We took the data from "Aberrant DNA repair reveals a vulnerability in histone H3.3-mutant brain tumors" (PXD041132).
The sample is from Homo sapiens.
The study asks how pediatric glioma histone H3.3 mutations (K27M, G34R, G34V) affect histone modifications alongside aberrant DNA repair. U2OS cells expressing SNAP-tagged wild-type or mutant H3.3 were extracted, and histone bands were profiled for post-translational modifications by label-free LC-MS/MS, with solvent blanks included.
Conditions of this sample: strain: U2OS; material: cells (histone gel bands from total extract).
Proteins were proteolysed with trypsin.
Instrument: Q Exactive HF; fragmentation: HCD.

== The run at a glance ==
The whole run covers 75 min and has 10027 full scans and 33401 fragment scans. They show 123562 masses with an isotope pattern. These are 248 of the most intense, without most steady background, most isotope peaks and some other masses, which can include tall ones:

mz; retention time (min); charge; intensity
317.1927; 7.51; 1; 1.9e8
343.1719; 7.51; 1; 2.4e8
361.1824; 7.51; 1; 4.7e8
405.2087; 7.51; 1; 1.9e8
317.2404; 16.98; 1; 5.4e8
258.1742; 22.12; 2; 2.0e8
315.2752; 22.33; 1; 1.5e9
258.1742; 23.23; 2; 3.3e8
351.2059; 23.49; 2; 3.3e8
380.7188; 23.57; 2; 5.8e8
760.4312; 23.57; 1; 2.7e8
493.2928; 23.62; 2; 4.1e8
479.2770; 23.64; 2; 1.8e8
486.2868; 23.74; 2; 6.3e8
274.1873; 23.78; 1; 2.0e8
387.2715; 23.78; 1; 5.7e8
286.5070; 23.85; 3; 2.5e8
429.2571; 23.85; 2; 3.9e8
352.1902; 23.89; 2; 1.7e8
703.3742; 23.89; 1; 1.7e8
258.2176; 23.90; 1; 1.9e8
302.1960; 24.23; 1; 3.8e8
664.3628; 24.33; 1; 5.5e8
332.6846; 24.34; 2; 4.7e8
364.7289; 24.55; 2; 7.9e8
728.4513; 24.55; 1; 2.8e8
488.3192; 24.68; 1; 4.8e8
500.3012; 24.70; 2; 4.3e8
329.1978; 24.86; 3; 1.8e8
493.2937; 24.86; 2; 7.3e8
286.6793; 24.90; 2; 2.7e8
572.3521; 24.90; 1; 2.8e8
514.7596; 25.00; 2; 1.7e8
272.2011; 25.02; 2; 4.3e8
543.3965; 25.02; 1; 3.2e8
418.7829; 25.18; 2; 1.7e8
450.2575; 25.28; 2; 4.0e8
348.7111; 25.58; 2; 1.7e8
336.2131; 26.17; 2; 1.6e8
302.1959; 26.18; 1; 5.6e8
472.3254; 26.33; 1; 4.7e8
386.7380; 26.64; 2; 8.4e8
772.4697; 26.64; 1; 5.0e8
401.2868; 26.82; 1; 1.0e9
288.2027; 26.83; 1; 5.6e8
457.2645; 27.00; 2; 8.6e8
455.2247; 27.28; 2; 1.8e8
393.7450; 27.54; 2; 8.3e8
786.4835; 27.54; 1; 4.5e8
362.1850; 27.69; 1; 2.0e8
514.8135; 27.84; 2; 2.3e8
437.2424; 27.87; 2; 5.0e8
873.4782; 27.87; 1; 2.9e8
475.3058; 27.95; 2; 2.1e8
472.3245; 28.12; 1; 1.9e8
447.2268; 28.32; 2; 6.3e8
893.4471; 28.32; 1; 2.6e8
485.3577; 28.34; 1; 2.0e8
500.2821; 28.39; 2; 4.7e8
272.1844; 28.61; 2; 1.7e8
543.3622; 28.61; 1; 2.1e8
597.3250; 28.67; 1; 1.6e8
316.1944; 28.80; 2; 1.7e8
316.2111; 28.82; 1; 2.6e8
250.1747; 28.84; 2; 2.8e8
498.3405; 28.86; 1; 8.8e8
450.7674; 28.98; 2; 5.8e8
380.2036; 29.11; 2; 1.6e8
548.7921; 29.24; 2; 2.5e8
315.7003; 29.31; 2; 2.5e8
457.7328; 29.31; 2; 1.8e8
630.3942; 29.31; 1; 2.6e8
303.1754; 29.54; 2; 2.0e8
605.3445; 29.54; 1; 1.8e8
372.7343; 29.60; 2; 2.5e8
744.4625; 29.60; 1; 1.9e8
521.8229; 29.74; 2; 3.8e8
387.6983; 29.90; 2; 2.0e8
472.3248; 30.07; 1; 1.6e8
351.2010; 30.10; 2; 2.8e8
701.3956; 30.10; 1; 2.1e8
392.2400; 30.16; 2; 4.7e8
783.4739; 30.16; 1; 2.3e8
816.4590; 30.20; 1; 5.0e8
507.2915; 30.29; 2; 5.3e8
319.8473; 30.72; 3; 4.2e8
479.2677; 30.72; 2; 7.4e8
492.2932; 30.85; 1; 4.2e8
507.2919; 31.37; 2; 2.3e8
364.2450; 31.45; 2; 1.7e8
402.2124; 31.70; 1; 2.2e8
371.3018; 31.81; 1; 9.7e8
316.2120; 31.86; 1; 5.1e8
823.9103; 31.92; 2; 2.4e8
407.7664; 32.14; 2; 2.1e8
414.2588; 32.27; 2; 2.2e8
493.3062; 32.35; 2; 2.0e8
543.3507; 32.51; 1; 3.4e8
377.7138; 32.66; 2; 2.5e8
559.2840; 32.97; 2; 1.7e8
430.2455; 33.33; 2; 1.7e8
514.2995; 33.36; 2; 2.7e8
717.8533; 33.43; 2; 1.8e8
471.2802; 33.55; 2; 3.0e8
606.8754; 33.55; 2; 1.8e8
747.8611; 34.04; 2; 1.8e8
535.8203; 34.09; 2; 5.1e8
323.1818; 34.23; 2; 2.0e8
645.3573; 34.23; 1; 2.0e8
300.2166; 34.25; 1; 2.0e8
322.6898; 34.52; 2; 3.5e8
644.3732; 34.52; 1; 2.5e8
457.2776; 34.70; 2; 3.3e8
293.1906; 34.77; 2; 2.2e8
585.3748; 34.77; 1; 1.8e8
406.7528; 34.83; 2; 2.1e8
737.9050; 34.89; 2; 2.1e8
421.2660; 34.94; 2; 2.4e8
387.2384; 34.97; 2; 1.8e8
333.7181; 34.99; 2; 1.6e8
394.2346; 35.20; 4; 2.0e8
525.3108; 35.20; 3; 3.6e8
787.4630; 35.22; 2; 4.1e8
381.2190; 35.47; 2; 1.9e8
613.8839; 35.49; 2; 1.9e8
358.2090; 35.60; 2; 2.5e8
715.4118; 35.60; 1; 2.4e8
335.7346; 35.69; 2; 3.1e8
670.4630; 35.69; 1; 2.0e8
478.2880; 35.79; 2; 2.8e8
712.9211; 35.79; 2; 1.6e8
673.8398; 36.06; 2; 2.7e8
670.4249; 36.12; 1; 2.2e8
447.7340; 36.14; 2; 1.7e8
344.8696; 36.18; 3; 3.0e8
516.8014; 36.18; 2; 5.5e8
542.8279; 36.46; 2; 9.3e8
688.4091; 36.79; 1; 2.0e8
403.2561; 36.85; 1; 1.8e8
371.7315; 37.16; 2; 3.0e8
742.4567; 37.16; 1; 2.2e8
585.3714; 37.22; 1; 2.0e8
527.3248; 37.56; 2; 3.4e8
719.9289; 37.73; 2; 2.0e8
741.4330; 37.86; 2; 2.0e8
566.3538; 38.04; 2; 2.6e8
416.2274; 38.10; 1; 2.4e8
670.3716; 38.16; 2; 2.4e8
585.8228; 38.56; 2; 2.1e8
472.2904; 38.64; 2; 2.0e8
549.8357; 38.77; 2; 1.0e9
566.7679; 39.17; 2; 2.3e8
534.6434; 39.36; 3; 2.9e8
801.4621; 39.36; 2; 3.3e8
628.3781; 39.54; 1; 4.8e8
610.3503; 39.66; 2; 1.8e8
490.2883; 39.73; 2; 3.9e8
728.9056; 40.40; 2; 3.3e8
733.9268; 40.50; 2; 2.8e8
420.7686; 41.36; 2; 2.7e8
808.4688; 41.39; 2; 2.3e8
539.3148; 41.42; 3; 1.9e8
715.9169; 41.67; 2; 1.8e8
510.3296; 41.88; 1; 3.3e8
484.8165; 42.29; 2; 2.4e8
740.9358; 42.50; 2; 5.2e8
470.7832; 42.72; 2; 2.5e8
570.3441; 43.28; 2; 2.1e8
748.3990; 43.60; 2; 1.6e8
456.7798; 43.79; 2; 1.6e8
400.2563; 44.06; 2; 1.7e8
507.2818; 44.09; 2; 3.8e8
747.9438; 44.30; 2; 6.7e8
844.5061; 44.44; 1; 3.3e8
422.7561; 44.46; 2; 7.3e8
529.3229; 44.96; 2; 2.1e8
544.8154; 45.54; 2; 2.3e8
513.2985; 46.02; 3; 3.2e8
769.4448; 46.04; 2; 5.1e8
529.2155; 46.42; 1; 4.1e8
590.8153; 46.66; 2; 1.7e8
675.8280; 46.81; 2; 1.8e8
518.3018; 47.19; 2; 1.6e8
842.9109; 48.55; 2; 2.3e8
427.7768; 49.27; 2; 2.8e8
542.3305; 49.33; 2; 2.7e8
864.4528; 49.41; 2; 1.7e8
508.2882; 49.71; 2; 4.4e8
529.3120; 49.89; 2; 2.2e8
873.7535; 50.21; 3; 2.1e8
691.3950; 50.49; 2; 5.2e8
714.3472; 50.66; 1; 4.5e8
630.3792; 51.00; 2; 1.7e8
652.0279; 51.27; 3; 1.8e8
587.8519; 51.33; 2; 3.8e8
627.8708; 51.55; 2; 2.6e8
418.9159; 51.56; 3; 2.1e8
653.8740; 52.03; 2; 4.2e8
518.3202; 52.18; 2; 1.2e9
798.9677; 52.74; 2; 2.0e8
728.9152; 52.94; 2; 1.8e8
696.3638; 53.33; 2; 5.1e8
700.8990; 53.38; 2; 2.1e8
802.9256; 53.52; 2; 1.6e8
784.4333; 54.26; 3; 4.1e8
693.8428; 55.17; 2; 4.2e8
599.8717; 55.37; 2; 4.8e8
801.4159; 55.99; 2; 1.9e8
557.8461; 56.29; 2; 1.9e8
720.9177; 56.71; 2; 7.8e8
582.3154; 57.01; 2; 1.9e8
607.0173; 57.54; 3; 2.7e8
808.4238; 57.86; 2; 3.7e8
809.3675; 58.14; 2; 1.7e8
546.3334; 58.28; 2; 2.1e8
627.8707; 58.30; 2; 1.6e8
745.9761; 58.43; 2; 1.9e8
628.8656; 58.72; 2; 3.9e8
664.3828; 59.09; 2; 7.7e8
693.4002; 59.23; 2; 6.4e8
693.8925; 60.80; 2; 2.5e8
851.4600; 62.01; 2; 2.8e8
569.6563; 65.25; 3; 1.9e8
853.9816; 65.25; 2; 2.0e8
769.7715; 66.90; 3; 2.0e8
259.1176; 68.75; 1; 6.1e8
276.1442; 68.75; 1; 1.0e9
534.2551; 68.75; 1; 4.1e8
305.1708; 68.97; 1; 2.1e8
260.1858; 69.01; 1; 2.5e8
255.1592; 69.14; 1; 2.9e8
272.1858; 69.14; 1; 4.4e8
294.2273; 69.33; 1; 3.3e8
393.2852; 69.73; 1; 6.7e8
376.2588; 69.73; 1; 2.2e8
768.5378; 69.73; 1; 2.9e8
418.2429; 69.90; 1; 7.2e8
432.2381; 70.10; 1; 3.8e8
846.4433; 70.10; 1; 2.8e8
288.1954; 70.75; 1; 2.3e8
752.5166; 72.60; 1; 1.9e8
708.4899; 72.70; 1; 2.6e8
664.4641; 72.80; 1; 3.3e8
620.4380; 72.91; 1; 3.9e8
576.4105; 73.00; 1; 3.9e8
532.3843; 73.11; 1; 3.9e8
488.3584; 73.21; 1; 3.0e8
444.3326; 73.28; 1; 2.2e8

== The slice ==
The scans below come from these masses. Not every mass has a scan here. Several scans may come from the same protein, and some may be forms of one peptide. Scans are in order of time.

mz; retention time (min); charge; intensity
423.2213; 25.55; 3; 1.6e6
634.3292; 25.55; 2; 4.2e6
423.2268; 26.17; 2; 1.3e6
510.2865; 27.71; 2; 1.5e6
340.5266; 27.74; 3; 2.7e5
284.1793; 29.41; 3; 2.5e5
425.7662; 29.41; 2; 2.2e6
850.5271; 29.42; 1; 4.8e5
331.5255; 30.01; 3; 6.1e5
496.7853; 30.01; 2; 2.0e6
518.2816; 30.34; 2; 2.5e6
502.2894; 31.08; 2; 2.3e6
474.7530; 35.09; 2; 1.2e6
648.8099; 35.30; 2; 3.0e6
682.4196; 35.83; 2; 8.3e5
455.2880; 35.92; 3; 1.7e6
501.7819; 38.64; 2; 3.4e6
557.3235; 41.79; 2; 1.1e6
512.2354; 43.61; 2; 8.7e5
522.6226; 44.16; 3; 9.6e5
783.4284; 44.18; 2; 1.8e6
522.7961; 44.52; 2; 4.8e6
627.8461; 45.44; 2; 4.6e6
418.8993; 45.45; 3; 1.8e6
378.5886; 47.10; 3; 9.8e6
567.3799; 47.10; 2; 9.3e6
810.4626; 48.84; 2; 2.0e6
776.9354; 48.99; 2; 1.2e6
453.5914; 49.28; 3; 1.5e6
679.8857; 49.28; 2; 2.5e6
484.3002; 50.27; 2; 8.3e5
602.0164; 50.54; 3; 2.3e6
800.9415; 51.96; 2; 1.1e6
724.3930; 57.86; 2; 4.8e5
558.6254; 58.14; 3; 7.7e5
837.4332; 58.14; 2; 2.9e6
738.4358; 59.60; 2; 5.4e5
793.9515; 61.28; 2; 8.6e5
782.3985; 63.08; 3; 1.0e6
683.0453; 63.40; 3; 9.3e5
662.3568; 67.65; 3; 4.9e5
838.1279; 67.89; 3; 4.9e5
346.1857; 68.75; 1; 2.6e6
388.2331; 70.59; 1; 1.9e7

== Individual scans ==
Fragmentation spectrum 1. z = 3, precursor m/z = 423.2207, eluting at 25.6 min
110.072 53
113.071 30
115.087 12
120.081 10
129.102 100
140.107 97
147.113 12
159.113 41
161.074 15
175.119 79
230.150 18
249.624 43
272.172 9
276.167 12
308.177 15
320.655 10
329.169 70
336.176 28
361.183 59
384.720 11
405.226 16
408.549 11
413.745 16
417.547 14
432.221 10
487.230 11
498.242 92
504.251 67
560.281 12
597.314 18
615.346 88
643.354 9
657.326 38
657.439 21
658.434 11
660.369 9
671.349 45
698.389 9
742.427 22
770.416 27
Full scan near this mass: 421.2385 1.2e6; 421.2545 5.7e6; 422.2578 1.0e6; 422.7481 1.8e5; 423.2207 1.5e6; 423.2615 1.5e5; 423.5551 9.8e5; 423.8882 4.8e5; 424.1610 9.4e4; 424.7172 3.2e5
Ranked matches:
- TRDNK[Propionyl]VHGER, probability 90%
Source protein: Threonine--tRNA ligase 1, cytoplasmic (TARS1, P26639)
Labelled peaks:
imm(H)	110.072
y1	175.119
y4(2+)	249.624
b5(2+)	336.176
y3	361.183
parent-NH3(3+)	417.547
b4	487.230
y4	498.242
y5	597.314
a5	643.354
b5	671.349
b6	770.416

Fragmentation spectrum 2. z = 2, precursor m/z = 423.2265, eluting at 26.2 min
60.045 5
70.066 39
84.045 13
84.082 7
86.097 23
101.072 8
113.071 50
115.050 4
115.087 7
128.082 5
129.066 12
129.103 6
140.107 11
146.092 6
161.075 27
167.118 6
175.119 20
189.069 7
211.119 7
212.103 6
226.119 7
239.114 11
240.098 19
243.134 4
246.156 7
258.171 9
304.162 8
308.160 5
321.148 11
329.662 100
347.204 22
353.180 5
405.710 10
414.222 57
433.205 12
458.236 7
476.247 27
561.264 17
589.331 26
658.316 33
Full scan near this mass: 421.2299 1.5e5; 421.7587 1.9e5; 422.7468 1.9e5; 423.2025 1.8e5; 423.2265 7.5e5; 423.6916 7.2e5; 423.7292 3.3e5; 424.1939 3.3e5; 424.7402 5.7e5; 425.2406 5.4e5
Ranked matches:
- QQLETAR, probability 99%
Source protein: E3 ubiquitin-protein ligase KCMF1 (KCMF1, Q9P0J7)
Labelled peaks:
imm(E-H2O)	84.045
imm(L/I)	86.097
a1	101.072
y1	175.119
b2-H2O	239.114
b2-NH3	240.098
y2	246.156
y3	347.204
b3-NH3	353.180
parent-H2O(2+)	414.222
y4-H2O	458.236
y4	476.247
y5	589.331

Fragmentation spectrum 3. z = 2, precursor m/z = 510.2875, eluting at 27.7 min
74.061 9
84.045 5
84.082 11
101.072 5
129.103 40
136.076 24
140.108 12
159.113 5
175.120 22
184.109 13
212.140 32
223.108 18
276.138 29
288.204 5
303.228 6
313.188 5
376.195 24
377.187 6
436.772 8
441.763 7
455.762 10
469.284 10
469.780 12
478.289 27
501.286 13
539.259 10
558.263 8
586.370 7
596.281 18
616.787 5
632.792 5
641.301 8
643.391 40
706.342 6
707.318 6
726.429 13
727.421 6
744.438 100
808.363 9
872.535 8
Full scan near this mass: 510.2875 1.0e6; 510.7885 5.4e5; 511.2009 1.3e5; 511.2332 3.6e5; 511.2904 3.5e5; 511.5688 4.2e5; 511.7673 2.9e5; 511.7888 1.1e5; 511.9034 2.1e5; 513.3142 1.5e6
Ranked matches:
- M[Oxidation]KTGNK[Propionyl]IR, probability 90%
Source protein: Putative ribosomal protein eL39-like 5 (RPL39P5, Q59GN2) (or a close relative)
Labelled peaks:
imm(T)	74.061
imm(K-NH3)	84.082
y1	175.120
b2-CH4SO	212.140
b2	276.138
y2	288.204
b3-CH4SO	313.188
b3	377.187
y7(2+)	436.772
parent-CH4SO(2+)	478.289
parent-H2O(2+)	501.286
y4	586.370
y5	643.391
y6-H2O	726.429
y6	744.438
y7	872.535

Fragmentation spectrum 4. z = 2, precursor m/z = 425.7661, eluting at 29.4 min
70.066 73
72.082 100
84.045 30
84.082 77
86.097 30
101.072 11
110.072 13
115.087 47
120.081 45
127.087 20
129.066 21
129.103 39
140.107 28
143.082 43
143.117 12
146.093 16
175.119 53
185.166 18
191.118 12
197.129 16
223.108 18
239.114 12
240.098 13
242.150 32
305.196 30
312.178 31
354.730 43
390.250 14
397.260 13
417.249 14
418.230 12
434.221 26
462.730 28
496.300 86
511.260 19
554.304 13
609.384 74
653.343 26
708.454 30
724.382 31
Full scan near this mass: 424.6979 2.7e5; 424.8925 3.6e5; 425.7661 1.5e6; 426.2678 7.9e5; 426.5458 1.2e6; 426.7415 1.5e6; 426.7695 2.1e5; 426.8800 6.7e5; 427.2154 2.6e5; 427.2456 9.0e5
Ranked matches:
- AAVIK[Propionyl]HR, probability 90%
Source protein: EKC/KEOPS complex subunit TP53RK (TP53RK, Q96S44)
Labelled peaks:
imm(V)	72.082
imm(L/I)	86.097
imm(H)	110.072
a2	115.087
b2	143.082
y1	175.119
b3	242.150
y4(2+)	305.196
y2	312.178
y5(2+)	354.730
y6(2+)	390.250
parent-NH3(2+)	417.249
y3	496.300
y4	609.384
y5	708.454

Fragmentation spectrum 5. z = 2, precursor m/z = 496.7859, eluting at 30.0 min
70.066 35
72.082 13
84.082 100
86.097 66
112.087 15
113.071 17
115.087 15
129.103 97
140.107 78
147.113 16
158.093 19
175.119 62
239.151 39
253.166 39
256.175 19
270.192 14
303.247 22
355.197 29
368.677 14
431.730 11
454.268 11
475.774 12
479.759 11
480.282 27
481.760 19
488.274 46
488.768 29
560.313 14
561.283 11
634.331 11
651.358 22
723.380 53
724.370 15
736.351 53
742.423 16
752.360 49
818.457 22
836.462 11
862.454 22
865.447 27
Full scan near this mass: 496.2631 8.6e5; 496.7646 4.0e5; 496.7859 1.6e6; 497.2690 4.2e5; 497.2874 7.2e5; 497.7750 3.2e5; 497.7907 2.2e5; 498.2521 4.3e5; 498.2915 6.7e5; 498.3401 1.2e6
Ranked matches:
- IRYNSK[Propionyl]R, probability 90%
Source protein: Putative ribosomal protein eL39-like 5 (RPL39P5, Q59GN2) (or a close relative)
Labelled peaks:
imm(L/I)	86.097
imm(R-NH3)	112.087
y1-NH3	158.093
y1	175.119
b2-NH3	253.166
b2	270.192
y6-NH3(2+)	431.730
parent-NH3(2+)	488.274
y4	560.313
b5	634.331
y5	723.380
b6	818.457
y6-NH3	862.454

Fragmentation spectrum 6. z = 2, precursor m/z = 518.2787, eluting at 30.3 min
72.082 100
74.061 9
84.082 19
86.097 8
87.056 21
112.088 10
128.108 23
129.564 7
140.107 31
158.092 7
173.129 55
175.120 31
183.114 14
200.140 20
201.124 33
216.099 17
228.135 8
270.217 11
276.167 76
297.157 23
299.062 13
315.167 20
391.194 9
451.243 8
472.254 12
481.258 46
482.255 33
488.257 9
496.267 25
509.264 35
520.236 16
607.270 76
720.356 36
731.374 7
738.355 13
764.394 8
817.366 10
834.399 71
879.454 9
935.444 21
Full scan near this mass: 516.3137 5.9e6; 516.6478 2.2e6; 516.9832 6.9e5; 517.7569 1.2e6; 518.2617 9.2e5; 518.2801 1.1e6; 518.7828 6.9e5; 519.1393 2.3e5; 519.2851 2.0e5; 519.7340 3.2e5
Ranked matches:
- RFEEGK[Propionyl]GR as its M+1 isotope, probability 25%
- PVPGHRSER as its M+1 isotope, probability 10%
Source protein: Cytosolic acyl coenzyme A thioester hydrolase (ACOT7, O00154), if the peptide is right
Labelled peaks for the leading candidate:
imm(R-NH3)	112.088
y1-NH3	158.092
y1	175.120
parent-NH3(2+)	509.264
y6	731.374

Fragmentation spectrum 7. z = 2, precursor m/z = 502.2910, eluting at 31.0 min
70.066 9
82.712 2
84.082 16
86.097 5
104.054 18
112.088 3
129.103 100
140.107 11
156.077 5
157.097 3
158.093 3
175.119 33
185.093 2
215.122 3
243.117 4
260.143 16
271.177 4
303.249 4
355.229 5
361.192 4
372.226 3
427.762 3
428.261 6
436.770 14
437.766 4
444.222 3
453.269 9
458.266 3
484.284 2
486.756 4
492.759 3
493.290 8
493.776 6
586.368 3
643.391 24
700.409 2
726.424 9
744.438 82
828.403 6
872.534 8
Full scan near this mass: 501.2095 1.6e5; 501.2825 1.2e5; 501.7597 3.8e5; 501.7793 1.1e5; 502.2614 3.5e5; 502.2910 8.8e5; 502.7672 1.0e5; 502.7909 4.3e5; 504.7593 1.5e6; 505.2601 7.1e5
Relative to scan 3, this peptide measures about 15.99 Da lighter. Recurring here: scan 3's y1, y4, y5, y6, y7 and y7(2+). Shifted by that mass: that scan's b2 to 260.143, b3 to 361.192.
Ranked matches:
- MKTGNK[Propionyl]IR, probability 90%
Source protein: Putative ribosomal protein eL39-like 5 (RPL39P5, Q59GN2) (or a close relative)
Labelled peaks:
imm(K-NH3)	84.082
imm(L/I)	86.097
imm(M)	104.054
imm(R-NH3)	112.088
y1-NH3	158.093
y1	175.119
b2-NH3	243.117
b2	260.143
y2-NH3	271.177
b3	361.192
y7-H2O(2+)	427.762
y7-NH3(2+)	428.261
y7(2+)	436.770
parent-H2O(2+)	493.290
parent-NH3(2+)	493.776
y4	586.368
y5	643.391
y6-H2O	726.424
y6	744.438
y7	872.534

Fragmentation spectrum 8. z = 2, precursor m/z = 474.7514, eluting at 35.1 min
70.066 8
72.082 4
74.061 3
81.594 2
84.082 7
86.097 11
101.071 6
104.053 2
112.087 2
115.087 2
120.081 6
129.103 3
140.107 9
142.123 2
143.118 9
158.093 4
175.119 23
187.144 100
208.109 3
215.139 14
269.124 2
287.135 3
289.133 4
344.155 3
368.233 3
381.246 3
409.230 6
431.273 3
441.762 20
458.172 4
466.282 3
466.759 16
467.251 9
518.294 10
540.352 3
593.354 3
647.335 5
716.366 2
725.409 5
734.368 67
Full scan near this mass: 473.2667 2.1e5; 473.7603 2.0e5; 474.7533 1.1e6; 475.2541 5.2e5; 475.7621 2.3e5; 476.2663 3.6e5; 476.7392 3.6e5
Ranked matches:
- TISETIER, probability 99%
Source protein: Threonine--tRNA ligase 1, cytoplasmic (TARS1, P26639)
Labelled peaks:
a1	74.061
imm(L/I)	86.097
imm(R-NH3)	112.087
y1-NH3	158.093
y1	175.119
a2	187.144
b2	215.139
y2-NH3	287.135
y4	518.294
y5	647.335
y6	734.368

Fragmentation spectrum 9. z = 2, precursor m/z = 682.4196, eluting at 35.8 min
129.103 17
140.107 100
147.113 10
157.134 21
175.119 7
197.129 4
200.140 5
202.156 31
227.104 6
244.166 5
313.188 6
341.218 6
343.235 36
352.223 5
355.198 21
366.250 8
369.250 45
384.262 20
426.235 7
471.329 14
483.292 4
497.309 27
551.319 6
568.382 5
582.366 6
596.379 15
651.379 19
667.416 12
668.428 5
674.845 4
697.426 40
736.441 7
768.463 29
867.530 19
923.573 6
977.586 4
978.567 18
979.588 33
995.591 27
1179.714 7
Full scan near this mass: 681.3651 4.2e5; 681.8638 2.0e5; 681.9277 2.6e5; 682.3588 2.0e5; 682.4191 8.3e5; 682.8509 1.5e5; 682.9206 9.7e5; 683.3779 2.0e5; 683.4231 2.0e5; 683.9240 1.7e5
Ranked matches:
- K[Propionyl]K[Propionyl]QVAPEKPVK, probability 90%
Source protein: Activated RNA polymerase II transcriptional coactivator p15 (SUB1, P53999)
Labelled peaks:
y1-H2O	129.103
y1	147.113
a1	157.134
int(PV)	197.129
int(PE)	227.104
int(K[Propionyl]Q)	313.188
y3	343.235
b2-NH3	352.223
int(PEK)	355.198
b2	369.250
int(APEK)	426.235
y4	471.329
int(K[Propionyl]QVA)	483.292
b3	497.309
b9-NH3(2+)	551.319
a4	568.382
y5-H2O	582.366
b4	596.379
b5	667.416
y6	697.426
y7	768.463
y8	867.530
y9-H2O	977.586
y9-NH3	978.567
y9	995.591
y10	1179.714

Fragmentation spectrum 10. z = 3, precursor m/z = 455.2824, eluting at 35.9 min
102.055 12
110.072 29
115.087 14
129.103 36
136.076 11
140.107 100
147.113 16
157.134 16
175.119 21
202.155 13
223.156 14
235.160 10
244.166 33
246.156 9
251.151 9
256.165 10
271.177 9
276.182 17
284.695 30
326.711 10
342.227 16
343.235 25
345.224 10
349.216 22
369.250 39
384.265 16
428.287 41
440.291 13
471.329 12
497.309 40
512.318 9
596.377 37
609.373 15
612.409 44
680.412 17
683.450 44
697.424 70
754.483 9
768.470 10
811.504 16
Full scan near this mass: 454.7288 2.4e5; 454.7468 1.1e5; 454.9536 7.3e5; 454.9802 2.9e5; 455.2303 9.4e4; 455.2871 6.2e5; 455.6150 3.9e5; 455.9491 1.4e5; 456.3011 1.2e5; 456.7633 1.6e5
Same neutral mass as scan 9, at another charge and at about the same time. The peaks in common include that scan's b2, b3, b4, y1, y3, y4, y6 and y7.
Ranked matches:
- K[Propionyl]K[Propionyl]QVAPEKPVK, probability 85%
Source protein: Activated RNA polymerase II transcriptional coactivator p15 (SUB1, P53999)
Labelled peaks:
imm(E)	102.055
y1-H2O	129.103
y1	147.113
a1	157.134
y3	343.235
y6(2+)	349.216
b2	369.250
y4	471.329
b3	497.309
b4	596.377
b10(2+)	609.373
y6	697.424
y7	768.470

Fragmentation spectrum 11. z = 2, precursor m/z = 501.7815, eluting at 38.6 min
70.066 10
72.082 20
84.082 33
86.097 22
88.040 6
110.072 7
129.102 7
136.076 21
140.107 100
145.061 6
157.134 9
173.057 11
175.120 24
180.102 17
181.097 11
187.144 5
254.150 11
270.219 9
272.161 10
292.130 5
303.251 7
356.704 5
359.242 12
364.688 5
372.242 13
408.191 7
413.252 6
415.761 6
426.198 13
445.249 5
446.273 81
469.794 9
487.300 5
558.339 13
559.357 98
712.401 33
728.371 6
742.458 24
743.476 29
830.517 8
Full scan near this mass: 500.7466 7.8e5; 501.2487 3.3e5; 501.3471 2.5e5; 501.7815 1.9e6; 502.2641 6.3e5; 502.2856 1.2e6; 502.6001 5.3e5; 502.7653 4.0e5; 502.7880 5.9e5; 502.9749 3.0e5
Ranked matches:
- DGSK[Propionyl]LSK[Propionyl]R, probability 90%
Source protein: Nondiscriminating glutamyl-tRNA synthetase EARS2, mitochondrial (EARS2, Q5JPH6)
Labelled peaks:
imm(L/I)	86.097
a1	88.040
a2	145.061
b2	173.057
y1	175.120
int(SK[Propionyl]-H2O)	254.150
int(SK[Propionyl])	272.161
y2	359.242
y5(2+)	372.242
y6(2+)	415.761
b4-H2O	426.198
y3	446.273
y4	559.357
y5	743.476
y6	830.517

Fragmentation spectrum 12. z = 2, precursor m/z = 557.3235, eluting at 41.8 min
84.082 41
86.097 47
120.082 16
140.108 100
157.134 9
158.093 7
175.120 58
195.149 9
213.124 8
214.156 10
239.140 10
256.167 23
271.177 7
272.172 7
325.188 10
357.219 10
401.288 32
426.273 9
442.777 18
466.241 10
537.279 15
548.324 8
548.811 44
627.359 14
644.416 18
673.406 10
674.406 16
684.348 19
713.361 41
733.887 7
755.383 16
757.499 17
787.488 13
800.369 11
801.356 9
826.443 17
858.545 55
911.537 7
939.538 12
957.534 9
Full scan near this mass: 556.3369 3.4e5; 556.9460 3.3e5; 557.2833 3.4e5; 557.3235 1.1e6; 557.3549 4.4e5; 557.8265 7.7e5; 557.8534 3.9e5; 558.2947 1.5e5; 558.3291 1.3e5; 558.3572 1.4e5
Ranked matches:
- RK[Propionyl]GAEDLLR, probability 65%
- EQLRADLLR, probability 25%
Source protein: Sorting nexin-15 (SNX15, Q9NRS6), if the peptide is right
Labelled peaks for the leading candidate:
imm(L/I)	86.097
y1-NH3	158.093
y1	175.120
y2-NH3	271.177
y3	401.288
parent-H2O(2+)	548.324
parent-NH3(2+)	548.811
b6	713.361
b7	826.443
a8	911.537
b8	939.538
y8	957.534

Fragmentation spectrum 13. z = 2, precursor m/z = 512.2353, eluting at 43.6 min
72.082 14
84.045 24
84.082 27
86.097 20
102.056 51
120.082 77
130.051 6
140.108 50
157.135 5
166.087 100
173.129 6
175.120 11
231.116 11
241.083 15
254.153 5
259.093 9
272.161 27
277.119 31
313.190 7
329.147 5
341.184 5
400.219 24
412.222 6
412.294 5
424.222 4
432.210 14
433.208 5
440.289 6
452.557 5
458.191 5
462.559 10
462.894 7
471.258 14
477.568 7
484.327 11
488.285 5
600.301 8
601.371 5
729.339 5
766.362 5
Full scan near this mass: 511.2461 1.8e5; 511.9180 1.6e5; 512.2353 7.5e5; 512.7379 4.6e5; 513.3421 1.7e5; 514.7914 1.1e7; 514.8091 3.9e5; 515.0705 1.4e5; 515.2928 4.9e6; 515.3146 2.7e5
Ranked matches:
- SK[Propionyl]QAEEEF, probability 90%
Source protein: Threonine--tRNA ligase 1, cytoplasmic (TARS1, P26639)
Labelled peaks:
imm(E-H2O)	84.045
imm(E)	102.056
imm(F)	120.082
y1	166.087
int(EE-H2O)	241.083
b2-H2O	254.153
int(EE)	259.093
b2	272.161
y2-H2O	277.119
int(K[Propionyl]Q)	313.190
int(QAE)	329.147
b3	400.219
int(QAEE)	458.191
b4	471.258
b5	600.301
b6	729.339

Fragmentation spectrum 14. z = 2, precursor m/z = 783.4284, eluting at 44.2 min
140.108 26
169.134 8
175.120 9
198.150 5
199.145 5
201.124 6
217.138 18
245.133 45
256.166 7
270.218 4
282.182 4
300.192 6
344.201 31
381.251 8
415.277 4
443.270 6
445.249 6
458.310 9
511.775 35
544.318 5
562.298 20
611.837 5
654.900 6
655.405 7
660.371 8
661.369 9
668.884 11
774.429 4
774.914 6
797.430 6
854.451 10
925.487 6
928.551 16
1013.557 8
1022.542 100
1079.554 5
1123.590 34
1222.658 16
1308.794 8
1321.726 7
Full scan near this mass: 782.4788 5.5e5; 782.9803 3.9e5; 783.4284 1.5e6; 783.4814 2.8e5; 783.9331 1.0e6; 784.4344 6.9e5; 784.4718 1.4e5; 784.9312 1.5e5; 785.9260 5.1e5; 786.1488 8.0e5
Ranked matches:
- LMVVTPAGHSDVK[Propionyl]R, probability 90%
Source protein: General transcription factor IIH subunit 4 (GTF2H4, Q92759)
Labelled peaks:
y1	175.120
int(VV)	199.145
int(VT)	201.124
a2	217.138
b2	245.133
int(VVT-H2O)	282.182
int(VVT)	300.192
b3	344.201
a4	415.277
b4	443.270
y3	458.310
y9(2+)	511.775
b5	544.318
y10(2+)	562.298
y11(2+)	611.837
y5	660.371
y12(2+)	661.369
parent-H2O(2+)	774.429
parent-NH3(2+)	774.914
y6	797.430
y7	854.451
y8	925.487
y9	1022.542
y10	1123.590
y11	1222.658
y12	1321.726

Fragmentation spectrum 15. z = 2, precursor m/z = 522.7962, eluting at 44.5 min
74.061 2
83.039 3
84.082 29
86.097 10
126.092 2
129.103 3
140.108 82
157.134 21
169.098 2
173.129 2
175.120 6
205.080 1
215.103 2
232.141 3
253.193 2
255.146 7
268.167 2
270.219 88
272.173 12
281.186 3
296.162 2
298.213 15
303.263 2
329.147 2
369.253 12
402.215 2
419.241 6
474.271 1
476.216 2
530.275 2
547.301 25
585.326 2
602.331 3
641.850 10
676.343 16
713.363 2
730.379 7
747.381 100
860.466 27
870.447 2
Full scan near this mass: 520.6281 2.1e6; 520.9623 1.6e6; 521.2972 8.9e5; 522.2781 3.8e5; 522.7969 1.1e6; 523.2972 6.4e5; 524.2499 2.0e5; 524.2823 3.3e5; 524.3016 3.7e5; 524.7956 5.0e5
Ranked matches:
- K[Propionyl]LAEQFPR, probability 85%
Source protein: Transcription factor BTF3 homolog 4 (BTF3L4, Q96K17)
Labelled peaks:
imm(L/I)	86.097
a1	157.134
y1	175.120
y2-NH3	255.146
a2	270.219
y2	272.173
b2-NH3	281.186
b2	298.213
int(AEQ)	329.147
b3	369.253
y3-NH3	402.215
y3	419.241
int(AEQF)	476.216
y4-NH3	530.275
y4	547.301
y5	676.343
y6	747.381
y7	860.466

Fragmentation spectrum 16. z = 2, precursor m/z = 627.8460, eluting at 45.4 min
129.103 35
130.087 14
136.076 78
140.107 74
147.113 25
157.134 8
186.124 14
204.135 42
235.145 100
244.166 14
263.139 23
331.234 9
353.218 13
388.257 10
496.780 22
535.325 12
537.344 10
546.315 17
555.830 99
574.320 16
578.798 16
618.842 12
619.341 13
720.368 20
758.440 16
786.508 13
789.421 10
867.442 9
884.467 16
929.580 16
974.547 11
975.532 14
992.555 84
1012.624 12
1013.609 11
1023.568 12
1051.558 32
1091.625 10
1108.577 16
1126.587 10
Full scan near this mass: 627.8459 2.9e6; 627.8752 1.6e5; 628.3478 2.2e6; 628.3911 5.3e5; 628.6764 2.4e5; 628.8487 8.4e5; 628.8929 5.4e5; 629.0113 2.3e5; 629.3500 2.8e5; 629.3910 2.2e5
Ranked matches:
- YVSVRDFK[Propionyl]GK, probability 90%
Source protein: Activated RNA polymerase II transcriptional coactivator p15 (SUB1, P53999)
Labelled peaks:
y1-H2O	129.103
y1-NH3	130.087
imm(Y)	136.076
y1	147.113
y2-H2O	186.124
y2	204.135
a2	235.145
b2	263.139
y3	388.257
y8(2+)	496.780
y4	535.325
y9(2+)	546.315
parent-H2O(2+)	618.842
parent-H2O(2+) isotope	619.341
b6	720.368
y6-NH3	789.421
b7	867.442
y8-H2O	974.547
y8-NH3	975.532
y8	992.555
a8	1023.568
b8	1051.558
y9	1091.625
b9	1108.577

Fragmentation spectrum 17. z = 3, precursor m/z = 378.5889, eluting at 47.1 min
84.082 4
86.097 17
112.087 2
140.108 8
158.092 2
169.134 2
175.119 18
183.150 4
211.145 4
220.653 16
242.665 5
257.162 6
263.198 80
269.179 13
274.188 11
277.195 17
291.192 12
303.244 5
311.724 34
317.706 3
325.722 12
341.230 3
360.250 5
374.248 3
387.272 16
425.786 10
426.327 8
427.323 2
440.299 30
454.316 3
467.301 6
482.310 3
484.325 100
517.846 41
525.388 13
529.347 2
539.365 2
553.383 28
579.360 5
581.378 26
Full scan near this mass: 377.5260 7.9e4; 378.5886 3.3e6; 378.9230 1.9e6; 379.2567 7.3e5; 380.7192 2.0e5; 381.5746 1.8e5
Ranked matches:
- VK[Propionyl]RLPPIVR, probability 90%
Source protein: Spermine synthase (SMS, P52788)
Labelled peaks:
imm(L/I)	86.097
imm(R-NH3)	112.087
y1-NH3	158.092
y1	175.119
int(LP-CO)	183.150
int(LP)	211.145
b3(2+)	220.653
y4(2+)	242.665
y2-NH3	257.162
y2	274.188
b4(2+)	277.195
y5(2+)	291.192
b5(2+)	325.722
int(K[Propionyl]R)	341.230
b6(2+)	374.248
y3	387.272
y7(2+)	425.786
b3	440.299
int(K[Propionyl]RL)	454.316
y4-NH3	467.301
y4	484.325
y8(2+)	517.846
a4	525.388
b4	553.383
y5	581.378

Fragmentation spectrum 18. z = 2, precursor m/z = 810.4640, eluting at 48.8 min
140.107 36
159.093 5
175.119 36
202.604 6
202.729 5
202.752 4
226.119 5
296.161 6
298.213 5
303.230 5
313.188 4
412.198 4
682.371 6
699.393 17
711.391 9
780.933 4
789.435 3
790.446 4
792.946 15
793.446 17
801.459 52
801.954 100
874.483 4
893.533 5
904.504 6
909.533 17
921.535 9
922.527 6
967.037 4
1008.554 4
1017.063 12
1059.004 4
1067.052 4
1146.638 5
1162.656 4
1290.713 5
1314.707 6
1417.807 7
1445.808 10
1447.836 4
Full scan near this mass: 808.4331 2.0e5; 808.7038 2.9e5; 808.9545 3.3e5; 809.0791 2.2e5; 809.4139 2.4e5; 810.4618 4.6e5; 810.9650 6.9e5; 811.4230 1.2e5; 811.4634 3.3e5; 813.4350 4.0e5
Ranked matches:
- QK[Propionyl]QNRPIPQWIR, probability 40%
Source protein: Putative ribosomal protein eL39-like 5 (RPL39P5, Q59GN2) (or a close relative), if the peptide is right
Labelled peaks:
imm(W)	159.093
y1	175.119
int(PQ)	226.119
b2-NH3	296.161
b2	313.188
int(PQW)	412.198
y5-NH3	682.371
y5	699.393
b5	711.391
parent-H2O(2+)	801.459
parent-NH3(2+)	801.954
a7	893.533
b7-NH3	904.504
y7	909.533
b7	921.535
b9	1146.638
y9-NH3	1162.656
y10-NH3	1290.713
b10-H2O	1314.707
a11	1417.807
b11	1445.808

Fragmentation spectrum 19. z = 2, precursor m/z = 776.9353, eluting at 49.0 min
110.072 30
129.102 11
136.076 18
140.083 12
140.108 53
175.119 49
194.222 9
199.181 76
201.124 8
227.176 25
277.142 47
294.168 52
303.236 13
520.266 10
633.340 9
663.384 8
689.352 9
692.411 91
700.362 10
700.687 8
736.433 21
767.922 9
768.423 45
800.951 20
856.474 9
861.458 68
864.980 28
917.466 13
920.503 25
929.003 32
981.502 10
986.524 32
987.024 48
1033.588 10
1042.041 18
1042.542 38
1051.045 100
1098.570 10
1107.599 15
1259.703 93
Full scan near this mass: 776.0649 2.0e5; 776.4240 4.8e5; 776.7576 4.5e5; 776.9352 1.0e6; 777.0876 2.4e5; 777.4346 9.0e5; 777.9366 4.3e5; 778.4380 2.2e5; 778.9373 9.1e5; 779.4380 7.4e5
Ranked matches:
- HRPELIDYGK[Propionyl]LR, probability 40%
Source protein: Alpha-actinin-1 (ACTN1, P12814), if the peptide is right
Labelled peaks:
imm(H)	110.072
imm(Y)	136.076
y1	175.119
int(LI-CO)	199.181
int(LI)	227.176
b2-NH3	277.142
b2	294.168
b4	520.266
y5	692.411
parent-H2O(2+)	767.922
parent-NH3(2+)	768.423
b7	861.458
y10	1259.703

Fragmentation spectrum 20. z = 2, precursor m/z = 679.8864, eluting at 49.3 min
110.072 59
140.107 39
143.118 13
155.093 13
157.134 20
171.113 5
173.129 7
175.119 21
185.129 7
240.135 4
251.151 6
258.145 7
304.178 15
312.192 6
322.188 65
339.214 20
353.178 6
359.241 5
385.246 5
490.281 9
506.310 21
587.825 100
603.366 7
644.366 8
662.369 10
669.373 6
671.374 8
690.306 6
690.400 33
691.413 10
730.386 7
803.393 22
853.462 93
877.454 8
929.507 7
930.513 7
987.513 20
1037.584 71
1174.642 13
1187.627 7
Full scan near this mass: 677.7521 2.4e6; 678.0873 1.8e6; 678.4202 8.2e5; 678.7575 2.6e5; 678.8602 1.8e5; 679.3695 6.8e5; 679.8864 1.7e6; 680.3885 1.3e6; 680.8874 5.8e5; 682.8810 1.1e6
Ranked matches:
- ALHK[Propionyl]YSLMK[Propionyl]R, probability 90%
Source protein: Sorting nexin-8 (SNX8, Q9Y5X2)
Labelled peaks:
imm(H)	110.072
a2	157.134
y1	175.119
b2	185.129
int(LH)	251.151
b3-H2O	304.178
b3	322.188
y2	359.241
y3	490.281
b4	506.310
y8(2+)	587.825
y4	603.366
y9(2+)	644.366
b5	669.373
parent-NH3(2+)	671.374
y5	690.400
y6	853.462
y7	1037.584
y8	1174.642

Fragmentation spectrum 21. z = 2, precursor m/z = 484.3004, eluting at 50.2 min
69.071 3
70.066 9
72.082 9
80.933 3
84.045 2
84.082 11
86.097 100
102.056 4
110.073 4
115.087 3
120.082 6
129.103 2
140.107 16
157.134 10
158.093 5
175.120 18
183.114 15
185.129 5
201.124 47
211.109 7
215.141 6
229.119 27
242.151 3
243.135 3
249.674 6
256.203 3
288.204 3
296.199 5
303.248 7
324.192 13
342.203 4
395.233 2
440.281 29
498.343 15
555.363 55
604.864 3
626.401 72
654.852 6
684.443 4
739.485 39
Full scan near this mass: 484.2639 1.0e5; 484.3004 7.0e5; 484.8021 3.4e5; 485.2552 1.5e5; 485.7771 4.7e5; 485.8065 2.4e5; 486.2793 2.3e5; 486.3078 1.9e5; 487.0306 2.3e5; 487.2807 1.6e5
Ranked matches:
- EVIAGPLLR, probability 99%
Source protein: Nucleoredoxin (NXN, Q6DKJ4)
Labelled peaks:
imm(P)	70.066
imm(V)	72.082
imm(E-H2O)	84.045
imm(L/I)	86.097
a1	102.056
int(IA-CO)	157.134
y1-NH3	158.093
y1	175.120
int(IA)	185.129
a2	201.124
b2-H2O	211.109
b2	229.119
int(IAG)	242.151
y4(2+)	249.674
y2	288.204
b3-H2O	324.192
b3	342.203
b4-H2O	395.233
y4	498.343
y5	555.363
y6	626.401
y7	739.485

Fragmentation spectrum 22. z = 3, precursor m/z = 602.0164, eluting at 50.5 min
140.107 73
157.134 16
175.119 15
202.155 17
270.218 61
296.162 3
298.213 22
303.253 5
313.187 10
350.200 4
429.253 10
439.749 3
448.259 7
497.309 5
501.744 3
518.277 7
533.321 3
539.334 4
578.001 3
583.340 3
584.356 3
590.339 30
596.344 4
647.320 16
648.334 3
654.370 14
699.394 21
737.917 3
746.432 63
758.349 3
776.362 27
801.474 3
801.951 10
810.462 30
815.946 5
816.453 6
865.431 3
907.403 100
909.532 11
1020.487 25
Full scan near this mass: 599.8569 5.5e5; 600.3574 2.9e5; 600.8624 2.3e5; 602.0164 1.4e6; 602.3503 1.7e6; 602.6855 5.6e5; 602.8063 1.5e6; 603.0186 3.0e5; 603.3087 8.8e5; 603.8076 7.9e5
Ranked matches:
- K[Propionyl]QK[Propionyl]QNRPIPQWIR, probability 85%
Source protein: Putative ribosomal protein eL39-like 5 (RPL39P5, Q59GN2) (or a close relative)
Labelled peaks:
a1	157.134
y1	175.119
b2-NH3	296.162
b2	313.187
y5(2+)	350.200
b6-NH3(2+)	439.749
b6(2+)	448.259
b3	497.309
y8(2+)	533.321
y9(2+)	590.339
parent-NH3(3+)	596.344
y10(2+)	654.370
y5	699.394
y11-NH3(2+)	737.917
y11(2+)	746.432
y12-NH3(2+)	801.951
y12(2+)	810.462
y7	909.532

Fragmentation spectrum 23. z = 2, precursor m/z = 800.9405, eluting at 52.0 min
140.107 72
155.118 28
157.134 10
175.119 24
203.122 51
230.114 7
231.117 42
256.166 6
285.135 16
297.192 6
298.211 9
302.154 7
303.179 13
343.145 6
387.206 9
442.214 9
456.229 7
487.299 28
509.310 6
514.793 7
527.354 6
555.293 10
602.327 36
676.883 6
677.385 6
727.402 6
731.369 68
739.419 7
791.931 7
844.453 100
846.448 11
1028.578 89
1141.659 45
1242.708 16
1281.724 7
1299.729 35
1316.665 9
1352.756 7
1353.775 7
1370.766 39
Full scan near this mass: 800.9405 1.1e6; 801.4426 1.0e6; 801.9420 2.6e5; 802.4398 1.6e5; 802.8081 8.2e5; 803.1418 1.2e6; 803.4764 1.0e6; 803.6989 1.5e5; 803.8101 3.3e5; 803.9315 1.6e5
Ranked matches:
- VMAGTLK[Propionyl]LEDK[Propionyl]QR, probability 90%
Source protein: Pescadillo homolog (PES1, O00541)
Labelled peaks:
y1	175.119
a2	203.122
int(AGT)	230.114
b2	231.117
int(LK[Propionyl])	298.211
b3	302.154
y2	303.179
b5-H2O	442.214
y3	487.299
y7(2+)	514.793
b6-H2O	555.293
y4	602.327
y11-H2O(2+)	676.883
y11-H2O(2+) isotope	677.385
y5	731.369
b7-H2O	739.419
parent-H2O(2+)	791.931
y6	844.453
y7	1028.578
y8	1141.659
y9	1242.708
y10-H2O	1281.724
y10	1299.729
y11-H2O	1352.756
y11	1370.766

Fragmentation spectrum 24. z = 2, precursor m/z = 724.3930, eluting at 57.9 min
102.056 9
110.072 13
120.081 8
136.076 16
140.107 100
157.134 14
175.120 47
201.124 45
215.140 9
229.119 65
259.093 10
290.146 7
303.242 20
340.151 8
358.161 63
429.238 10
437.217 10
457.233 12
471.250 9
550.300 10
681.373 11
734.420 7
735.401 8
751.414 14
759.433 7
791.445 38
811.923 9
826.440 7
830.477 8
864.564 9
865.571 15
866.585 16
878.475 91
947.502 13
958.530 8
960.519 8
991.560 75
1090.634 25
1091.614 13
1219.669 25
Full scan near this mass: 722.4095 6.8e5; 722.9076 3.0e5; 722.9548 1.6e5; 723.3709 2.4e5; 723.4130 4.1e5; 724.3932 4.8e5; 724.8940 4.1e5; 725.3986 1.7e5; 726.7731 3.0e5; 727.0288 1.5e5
Ranked matches:
- VEEVLSGK[Propionyl]LFDR, probability 90%
Source protein: Fatty acyl-CoA reductase 1 (FAR1, Q8WVX9)
Labelled peaks:
imm(E)	102.056
imm(F)	120.081
y1	175.120
a2	201.124
b2	229.119
int(EE)	259.093
y2	290.146
b3-H2O	340.151
b3	358.161
a4	429.238
y3	437.217
b4	457.233
int(EEVL)	471.250
y4	550.300
y5	734.420
y6	791.445
y7	878.475
y8	991.560
y9	1090.634
y10	1219.669

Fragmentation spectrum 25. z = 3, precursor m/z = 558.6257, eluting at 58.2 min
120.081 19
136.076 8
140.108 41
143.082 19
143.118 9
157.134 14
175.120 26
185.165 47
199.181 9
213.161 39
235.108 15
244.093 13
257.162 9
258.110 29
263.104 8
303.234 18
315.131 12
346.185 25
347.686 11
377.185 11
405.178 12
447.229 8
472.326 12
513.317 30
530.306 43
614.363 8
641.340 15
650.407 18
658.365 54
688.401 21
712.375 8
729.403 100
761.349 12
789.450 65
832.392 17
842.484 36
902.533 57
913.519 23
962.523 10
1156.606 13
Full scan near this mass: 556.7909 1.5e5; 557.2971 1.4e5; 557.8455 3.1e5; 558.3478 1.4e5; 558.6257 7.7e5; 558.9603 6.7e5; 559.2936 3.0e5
Ranked matches:
- AADFIDQALAQK[Propionyl]NGR, probability 90%
Source protein: Dual specificity protein phosphatase 3 (DUSP3, P51452)
Labelled peaks:
imm(F)	120.081
b2	143.082
y1	175.120
int(DF-CO)	235.108
int(DQ)	244.093
b3	258.110
int(DF)	263.104
int(DQA)	315.131
y3	346.185
a4	377.185
b4	405.178
int(ADFI)	447.229
y4	530.306
y5-NH3	641.340
y5	658.365
y6-NH3	712.375
y6	729.403
b7	761.349
b8	832.392
y7	842.484
y8	913.519
y10	1156.606

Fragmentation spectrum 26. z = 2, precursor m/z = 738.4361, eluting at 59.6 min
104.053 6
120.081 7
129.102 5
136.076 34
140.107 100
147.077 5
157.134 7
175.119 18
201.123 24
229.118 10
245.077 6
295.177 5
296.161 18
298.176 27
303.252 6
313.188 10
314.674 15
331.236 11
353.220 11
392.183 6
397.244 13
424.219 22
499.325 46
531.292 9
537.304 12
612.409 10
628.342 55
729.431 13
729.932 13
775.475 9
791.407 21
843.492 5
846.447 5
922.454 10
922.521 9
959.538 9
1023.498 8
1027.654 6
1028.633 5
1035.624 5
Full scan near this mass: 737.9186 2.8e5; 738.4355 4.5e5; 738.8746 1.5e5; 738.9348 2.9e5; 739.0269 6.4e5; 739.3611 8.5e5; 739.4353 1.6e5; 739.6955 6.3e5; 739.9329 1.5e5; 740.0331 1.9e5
Ranked matches:
- QK[Propionyl]QLFYLPAK[Propionyl]K, probability 85%
Source protein: Mortality factor 4-like protein 1 (MORF4L1, Q9UBU8)
Labelled peaks:
imm(F)	120.081
y1-H2O	129.102
imm(Y)	136.076
b2-H2O	295.177
b2-NH3	296.161
b2	313.188
y2	331.236
int(PAK[Propionyl])	353.220
b3-NH3	424.219
y4	499.325
b4-NH3	537.304
y5	612.409
parent-H2O(2+)	729.431
parent-NH3(2+)	729.932
y6	775.475
b6-H2O	846.447
b7-H2O	959.538
y8	1035.624

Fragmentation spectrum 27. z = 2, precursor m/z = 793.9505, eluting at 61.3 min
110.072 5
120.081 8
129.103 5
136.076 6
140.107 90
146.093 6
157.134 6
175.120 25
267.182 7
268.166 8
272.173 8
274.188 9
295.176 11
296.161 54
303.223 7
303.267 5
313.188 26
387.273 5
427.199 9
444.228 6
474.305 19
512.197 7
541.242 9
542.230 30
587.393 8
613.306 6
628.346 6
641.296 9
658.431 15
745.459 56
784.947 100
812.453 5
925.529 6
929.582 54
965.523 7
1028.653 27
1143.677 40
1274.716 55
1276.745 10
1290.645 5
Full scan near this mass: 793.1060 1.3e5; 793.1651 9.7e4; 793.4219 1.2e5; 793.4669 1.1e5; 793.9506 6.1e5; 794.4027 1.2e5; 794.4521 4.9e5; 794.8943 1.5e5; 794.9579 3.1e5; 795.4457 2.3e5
Ranked matches:
- QK[Propionyl]MDVK[Propionyl]SALSIVR, probability 90%
Source protein: Dual specificity protein phosphatase 3 (DUSP3, P51452)
Labelled peaks:
y1	175.120
y2	274.188
b2-H2O	295.176
b2-NH3	296.161
b2	313.188
y3	387.273
b3-NH3	427.199
b3	444.228
y4	474.305
b4-H2O	541.242
b4-NH3	542.230
y5	587.393
b5-NH3	641.296
y6	658.431
y7	745.459
parent-H2O(2+)	784.947
y8	929.582
y9	1028.653
y10	1143.677
y11	1274.716

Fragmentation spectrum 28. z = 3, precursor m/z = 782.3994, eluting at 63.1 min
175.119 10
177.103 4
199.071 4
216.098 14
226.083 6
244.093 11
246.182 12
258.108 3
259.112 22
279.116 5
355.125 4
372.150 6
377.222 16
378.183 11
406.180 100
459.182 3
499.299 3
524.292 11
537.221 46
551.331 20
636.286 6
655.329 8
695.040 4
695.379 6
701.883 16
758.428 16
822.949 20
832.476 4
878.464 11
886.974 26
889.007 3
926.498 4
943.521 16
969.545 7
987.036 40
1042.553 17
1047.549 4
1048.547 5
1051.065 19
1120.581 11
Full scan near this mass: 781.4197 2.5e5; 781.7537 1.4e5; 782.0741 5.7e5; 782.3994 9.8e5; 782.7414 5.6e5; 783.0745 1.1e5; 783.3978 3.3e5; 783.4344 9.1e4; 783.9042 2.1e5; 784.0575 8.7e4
Ranked matches:
- NEQSLQEIWDYVK[Propionyl]RPNLR as its M+1 isotope, probability 90%
Source protein: LINE-1 retrotransposable element ORF1 protein (L1RE1, Q9UN81)
Labelled peaks:
y1	175.119
a2	216.098
b2-H2O	226.083
b2	244.093
int(EQ)	258.108
b3-NH3	355.125
b3	372.150
b4	459.182
y4	499.299
y8(2+)	551.331
y10(2+)	701.883
y11(2+)	758.428
y12(2+)	822.949
y13-NH3(2+)	878.464
y13(2+)	886.974
y14(2+)	943.521
y15(2+)	987.036
y16-NH3(2+)	1042.553
y16(2+)	1051.065

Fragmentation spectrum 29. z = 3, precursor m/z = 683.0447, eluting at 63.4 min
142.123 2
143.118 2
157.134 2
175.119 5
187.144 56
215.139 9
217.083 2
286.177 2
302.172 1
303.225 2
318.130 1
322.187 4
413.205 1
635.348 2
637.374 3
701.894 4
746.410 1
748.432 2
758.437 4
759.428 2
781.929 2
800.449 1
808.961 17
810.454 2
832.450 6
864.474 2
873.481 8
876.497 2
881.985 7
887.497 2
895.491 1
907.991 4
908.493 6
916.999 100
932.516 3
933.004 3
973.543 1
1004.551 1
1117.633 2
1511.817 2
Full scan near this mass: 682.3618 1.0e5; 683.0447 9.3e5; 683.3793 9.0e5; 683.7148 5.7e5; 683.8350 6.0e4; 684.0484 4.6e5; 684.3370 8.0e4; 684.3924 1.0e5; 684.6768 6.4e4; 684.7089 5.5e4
Ranked matches:
- TISETIERLQQLK[Propionyl]EFR, probability 85%
Source protein: Threonine--tRNA ligase 1, cytoplasmic (TARS1, P26639)
Labelled peaks:
y1	175.119
a2	187.144
b2	215.139
int(SE)	217.083
b3	302.172
int(SET)	318.130
y2	322.187
b4-H2O	413.205
y4	635.348
y9(2+)	637.374
y10(2+)	701.894
y5	748.432
y11(2+)	758.437
y12-NH3(2+)	800.449
y12(2+)	808.961
y13-H2O(2+)	864.474
y13(2+)	873.481
y6	876.497
y14-H2O(2+)	907.991
y14-NH3(2+)	908.493
y14(2+)	916.999
y15(2+)	973.543
y7	1004.551
y8	1117.633

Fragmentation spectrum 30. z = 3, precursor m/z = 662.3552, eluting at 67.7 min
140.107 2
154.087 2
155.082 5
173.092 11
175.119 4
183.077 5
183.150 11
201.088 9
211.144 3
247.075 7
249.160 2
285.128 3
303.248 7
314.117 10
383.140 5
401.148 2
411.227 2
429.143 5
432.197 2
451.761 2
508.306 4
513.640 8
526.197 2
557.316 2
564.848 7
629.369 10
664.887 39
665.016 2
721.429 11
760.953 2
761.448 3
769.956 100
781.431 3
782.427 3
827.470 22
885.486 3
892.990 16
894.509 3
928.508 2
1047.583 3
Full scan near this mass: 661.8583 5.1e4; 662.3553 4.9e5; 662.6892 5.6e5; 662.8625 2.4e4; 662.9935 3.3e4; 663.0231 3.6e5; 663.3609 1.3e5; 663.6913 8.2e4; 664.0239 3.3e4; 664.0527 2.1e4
Ranked matches:
- EAMDPIAELLSQLSGVRR, probability 99%
Source protein: E3 ubiquitin-protein ligase KCMF1 (KCMF1, Q9P0J7)
Labelled peaks:
a2	173.092
y1	175.119
b2-H2O	183.077
int(PI-CO)	183.150
b2	201.088
int(PI)	211.144
int(MD)	247.075
b3-H2O	314.117
int(PIAE)	411.227
b4-H2O	429.143
y8(2+)	451.761
y9(2+)	508.306
b5-H2O	526.197
y5-NH3	557.316
y10(2+)	564.848
y11(2+)	629.369
y12(2+)	664.887
y13(2+)	721.429
y14-H2O(2+)	760.953
y14-NH3(2+)	761.448
y14(2+)	769.956
y15(2+)	827.470
y8-NH3	885.486
y16(2+)	892.990
y17(2+)	928.508

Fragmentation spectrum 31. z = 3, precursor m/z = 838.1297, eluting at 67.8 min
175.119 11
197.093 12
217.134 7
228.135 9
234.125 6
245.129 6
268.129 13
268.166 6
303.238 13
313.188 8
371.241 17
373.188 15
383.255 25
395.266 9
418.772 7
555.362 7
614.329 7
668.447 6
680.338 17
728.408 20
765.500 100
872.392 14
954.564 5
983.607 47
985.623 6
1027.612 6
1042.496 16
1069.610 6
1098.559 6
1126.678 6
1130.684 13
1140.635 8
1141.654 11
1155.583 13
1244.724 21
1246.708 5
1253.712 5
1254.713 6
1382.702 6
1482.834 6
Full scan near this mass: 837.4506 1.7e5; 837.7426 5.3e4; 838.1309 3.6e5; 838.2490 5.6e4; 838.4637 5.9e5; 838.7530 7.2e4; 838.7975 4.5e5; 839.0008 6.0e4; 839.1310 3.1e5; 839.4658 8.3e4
Ranked matches:
- GLPFQANAQDIINFFAPLK[Propionyl]PVR, probability 90%
Source protein: G-rich sequence factor 1 (GRSF1, Q12849)
Labelled peaks:
y1	175.119
int(PF-CO)	217.134
int(IN)	228.135
int(PF)	245.129
b3	268.166
y3	371.241
int(PFQ)	373.188
y6(2+)	383.255
int(PLK[Propionyl])	395.266
y7(2+)	418.772
y4	555.362
b6	614.329
y5	668.447
y6	765.500
y8	983.607
b10	1042.496
y9	1130.684
b11	1155.583
y10	1244.724
b13	1382.702

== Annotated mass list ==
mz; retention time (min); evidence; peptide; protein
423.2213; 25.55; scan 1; TRDNK[Propionyl]VHGER; TARS1
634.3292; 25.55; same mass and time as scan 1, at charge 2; TRDNK[Propionyl]VHGER; TARS1
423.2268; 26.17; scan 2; QQLETAR; KCMF1
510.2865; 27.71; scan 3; M[Oxidation]KTGNK[Propionyl]IR; RPL39P5 (or a close relative)
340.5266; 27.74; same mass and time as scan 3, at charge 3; M[Oxidation]KTGNK[Propionyl]IR; RPL39P5 (or a close relative)
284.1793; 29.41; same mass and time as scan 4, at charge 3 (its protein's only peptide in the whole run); AAVIK[Propionyl]HR; TP53RK (rests on one peptide)
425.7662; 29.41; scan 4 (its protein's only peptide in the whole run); AAVIK[Propionyl]HR; TP53RK (rests on one peptide)
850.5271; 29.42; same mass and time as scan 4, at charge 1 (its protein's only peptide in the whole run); AAVIK[Propionyl]HR; TP53RK (rests on one peptide)
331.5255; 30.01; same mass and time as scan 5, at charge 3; IRYNSK[Propionyl]R; RPL39P5 (or a close relative)
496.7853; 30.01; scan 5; IRYNSK[Propionyl]R; RPL39P5 (or a close relative)
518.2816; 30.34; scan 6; RFEEGK[Propionyl]GR as its M+1 isotope (only a guess); ACOT7, if the peptide is right
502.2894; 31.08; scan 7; MKTGNK[Propionyl]IR; RPL39P5 (or a close relative)
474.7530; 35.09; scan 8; TISETIER; TARS1
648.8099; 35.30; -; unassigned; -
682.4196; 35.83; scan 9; K[Propionyl]K[Propionyl]QVAPEKPVK; SUB1
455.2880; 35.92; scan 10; K[Propionyl]K[Propionyl]QVAPEKPVK; SUB1
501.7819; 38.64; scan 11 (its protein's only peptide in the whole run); DGSK[Propionyl]LSK[Propionyl]R; EARS2 (rests on one peptide)
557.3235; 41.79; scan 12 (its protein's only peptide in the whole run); RK[Propionyl]GAEDLLR (uncertain); SNX15, if the peptide is right (rests on one peptide)
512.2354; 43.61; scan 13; SK[Propionyl]QAEEEF; TARS1
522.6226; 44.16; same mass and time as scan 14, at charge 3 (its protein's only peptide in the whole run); LMVVTPAGHSDVK[Propionyl]R; GTF2H4 (rests on one peptide)
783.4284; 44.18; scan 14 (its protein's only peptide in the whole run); LMVVTPAGHSDVK[Propionyl]R; GTF2H4 (rests on one peptide)
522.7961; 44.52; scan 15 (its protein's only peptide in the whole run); K[Propionyl]LAEQFPR; BTF3L4 (rests on one peptide)
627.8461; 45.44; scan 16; YVSVRDFK[Propionyl]GK; SUB1
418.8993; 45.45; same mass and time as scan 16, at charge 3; YVSVRDFK[Propionyl]GK; SUB1
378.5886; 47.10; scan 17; VK[Propionyl]RLPPIVR; SMS
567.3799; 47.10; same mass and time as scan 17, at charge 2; VK[Propionyl]RLPPIVR; SMS
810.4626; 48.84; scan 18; QK[Propionyl]QNRPIPQWIR (only a guess); RPL39P5 (or a close relative), if the peptide is right
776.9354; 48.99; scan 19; HRPELIDYGK[Propionyl]LR (only a guess); ACTN1, if the peptide is right
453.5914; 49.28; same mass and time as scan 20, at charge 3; ALHK[Propionyl]YSLMK[Propionyl]R; SNX8
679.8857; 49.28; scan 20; ALHK[Propionyl]YSLMK[Propionyl]R; SNX8
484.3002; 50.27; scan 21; EVIAGPLLR; NXN
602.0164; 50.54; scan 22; K[Propionyl]QK[Propionyl]QNRPIPQWIR; RPL39P5 (or a close relative)
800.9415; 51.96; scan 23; VMAGTLK[Propionyl]LEDK[Propionyl]QR; PES1
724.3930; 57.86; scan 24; VEEVLSGK[Propionyl]LFDR; FAR1
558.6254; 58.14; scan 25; AADFIDQALAQK[Propionyl]NGR; DUSP3
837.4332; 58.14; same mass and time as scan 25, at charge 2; AADFIDQALAQK[Propionyl]NGR; DUSP3
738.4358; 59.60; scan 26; QK[Propionyl]QLFYLPAK[Propionyl]K; MORF4L1
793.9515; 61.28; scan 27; QK[Propionyl]MDVK[Propionyl]SALSIVR; DUSP3
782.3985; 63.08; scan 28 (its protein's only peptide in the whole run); NEQSLQEIWDYVK[Propionyl]RPNLR as its M+1 isotope; L1RE1 (rests on one peptide)
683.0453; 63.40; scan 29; TISETIERLQQLK[Propionyl]EFR; TARS1
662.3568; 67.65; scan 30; EAMDPIAELLSQLSGVRR; KCMF1
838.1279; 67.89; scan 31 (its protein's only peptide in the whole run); GLPFQANAQDIINFFAPLK[Propionyl]PVR; GRSF1 (rests on one peptide)
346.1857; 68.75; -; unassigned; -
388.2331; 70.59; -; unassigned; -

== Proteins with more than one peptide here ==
- Scans 1, 8, 13 and 29: 4 peptides of Threonine--tRNA ligase 1, cytoplasmic (TARS1, P26639). These scans cover residues 690-723 of its 723 residues.
- Scans 2 and 30: 2 peptides of E3 ubiquitin-protein ligase KCMF1 (KCMF1, Q9P0J7). These scans cover residues 194-211 and 246-252 of its 381 residues.
- Scans 3, 5, 7 and 22: 3 peptides of Putative ribosomal protein eL39-like 5 (RPL39P5, Q59GN2). These scans cover residues 16-41 of its 51 residues. Each could also come from a close relative. Scan 18 may belong here too.
- Scans 9, 10 and 16: 2 peptides of Activated RNA polymerase II transcriptional coactivator p15 (SUB1, P53999). These scans cover residues 28-38 and 71-80 of its 127 residues.
- Scans 25 and 27: 2 peptides of Dual specificity protein phosphatase 3 (DUSP3, P51452). These scans cover residues 105-119 and 143-155 of its 185 residues.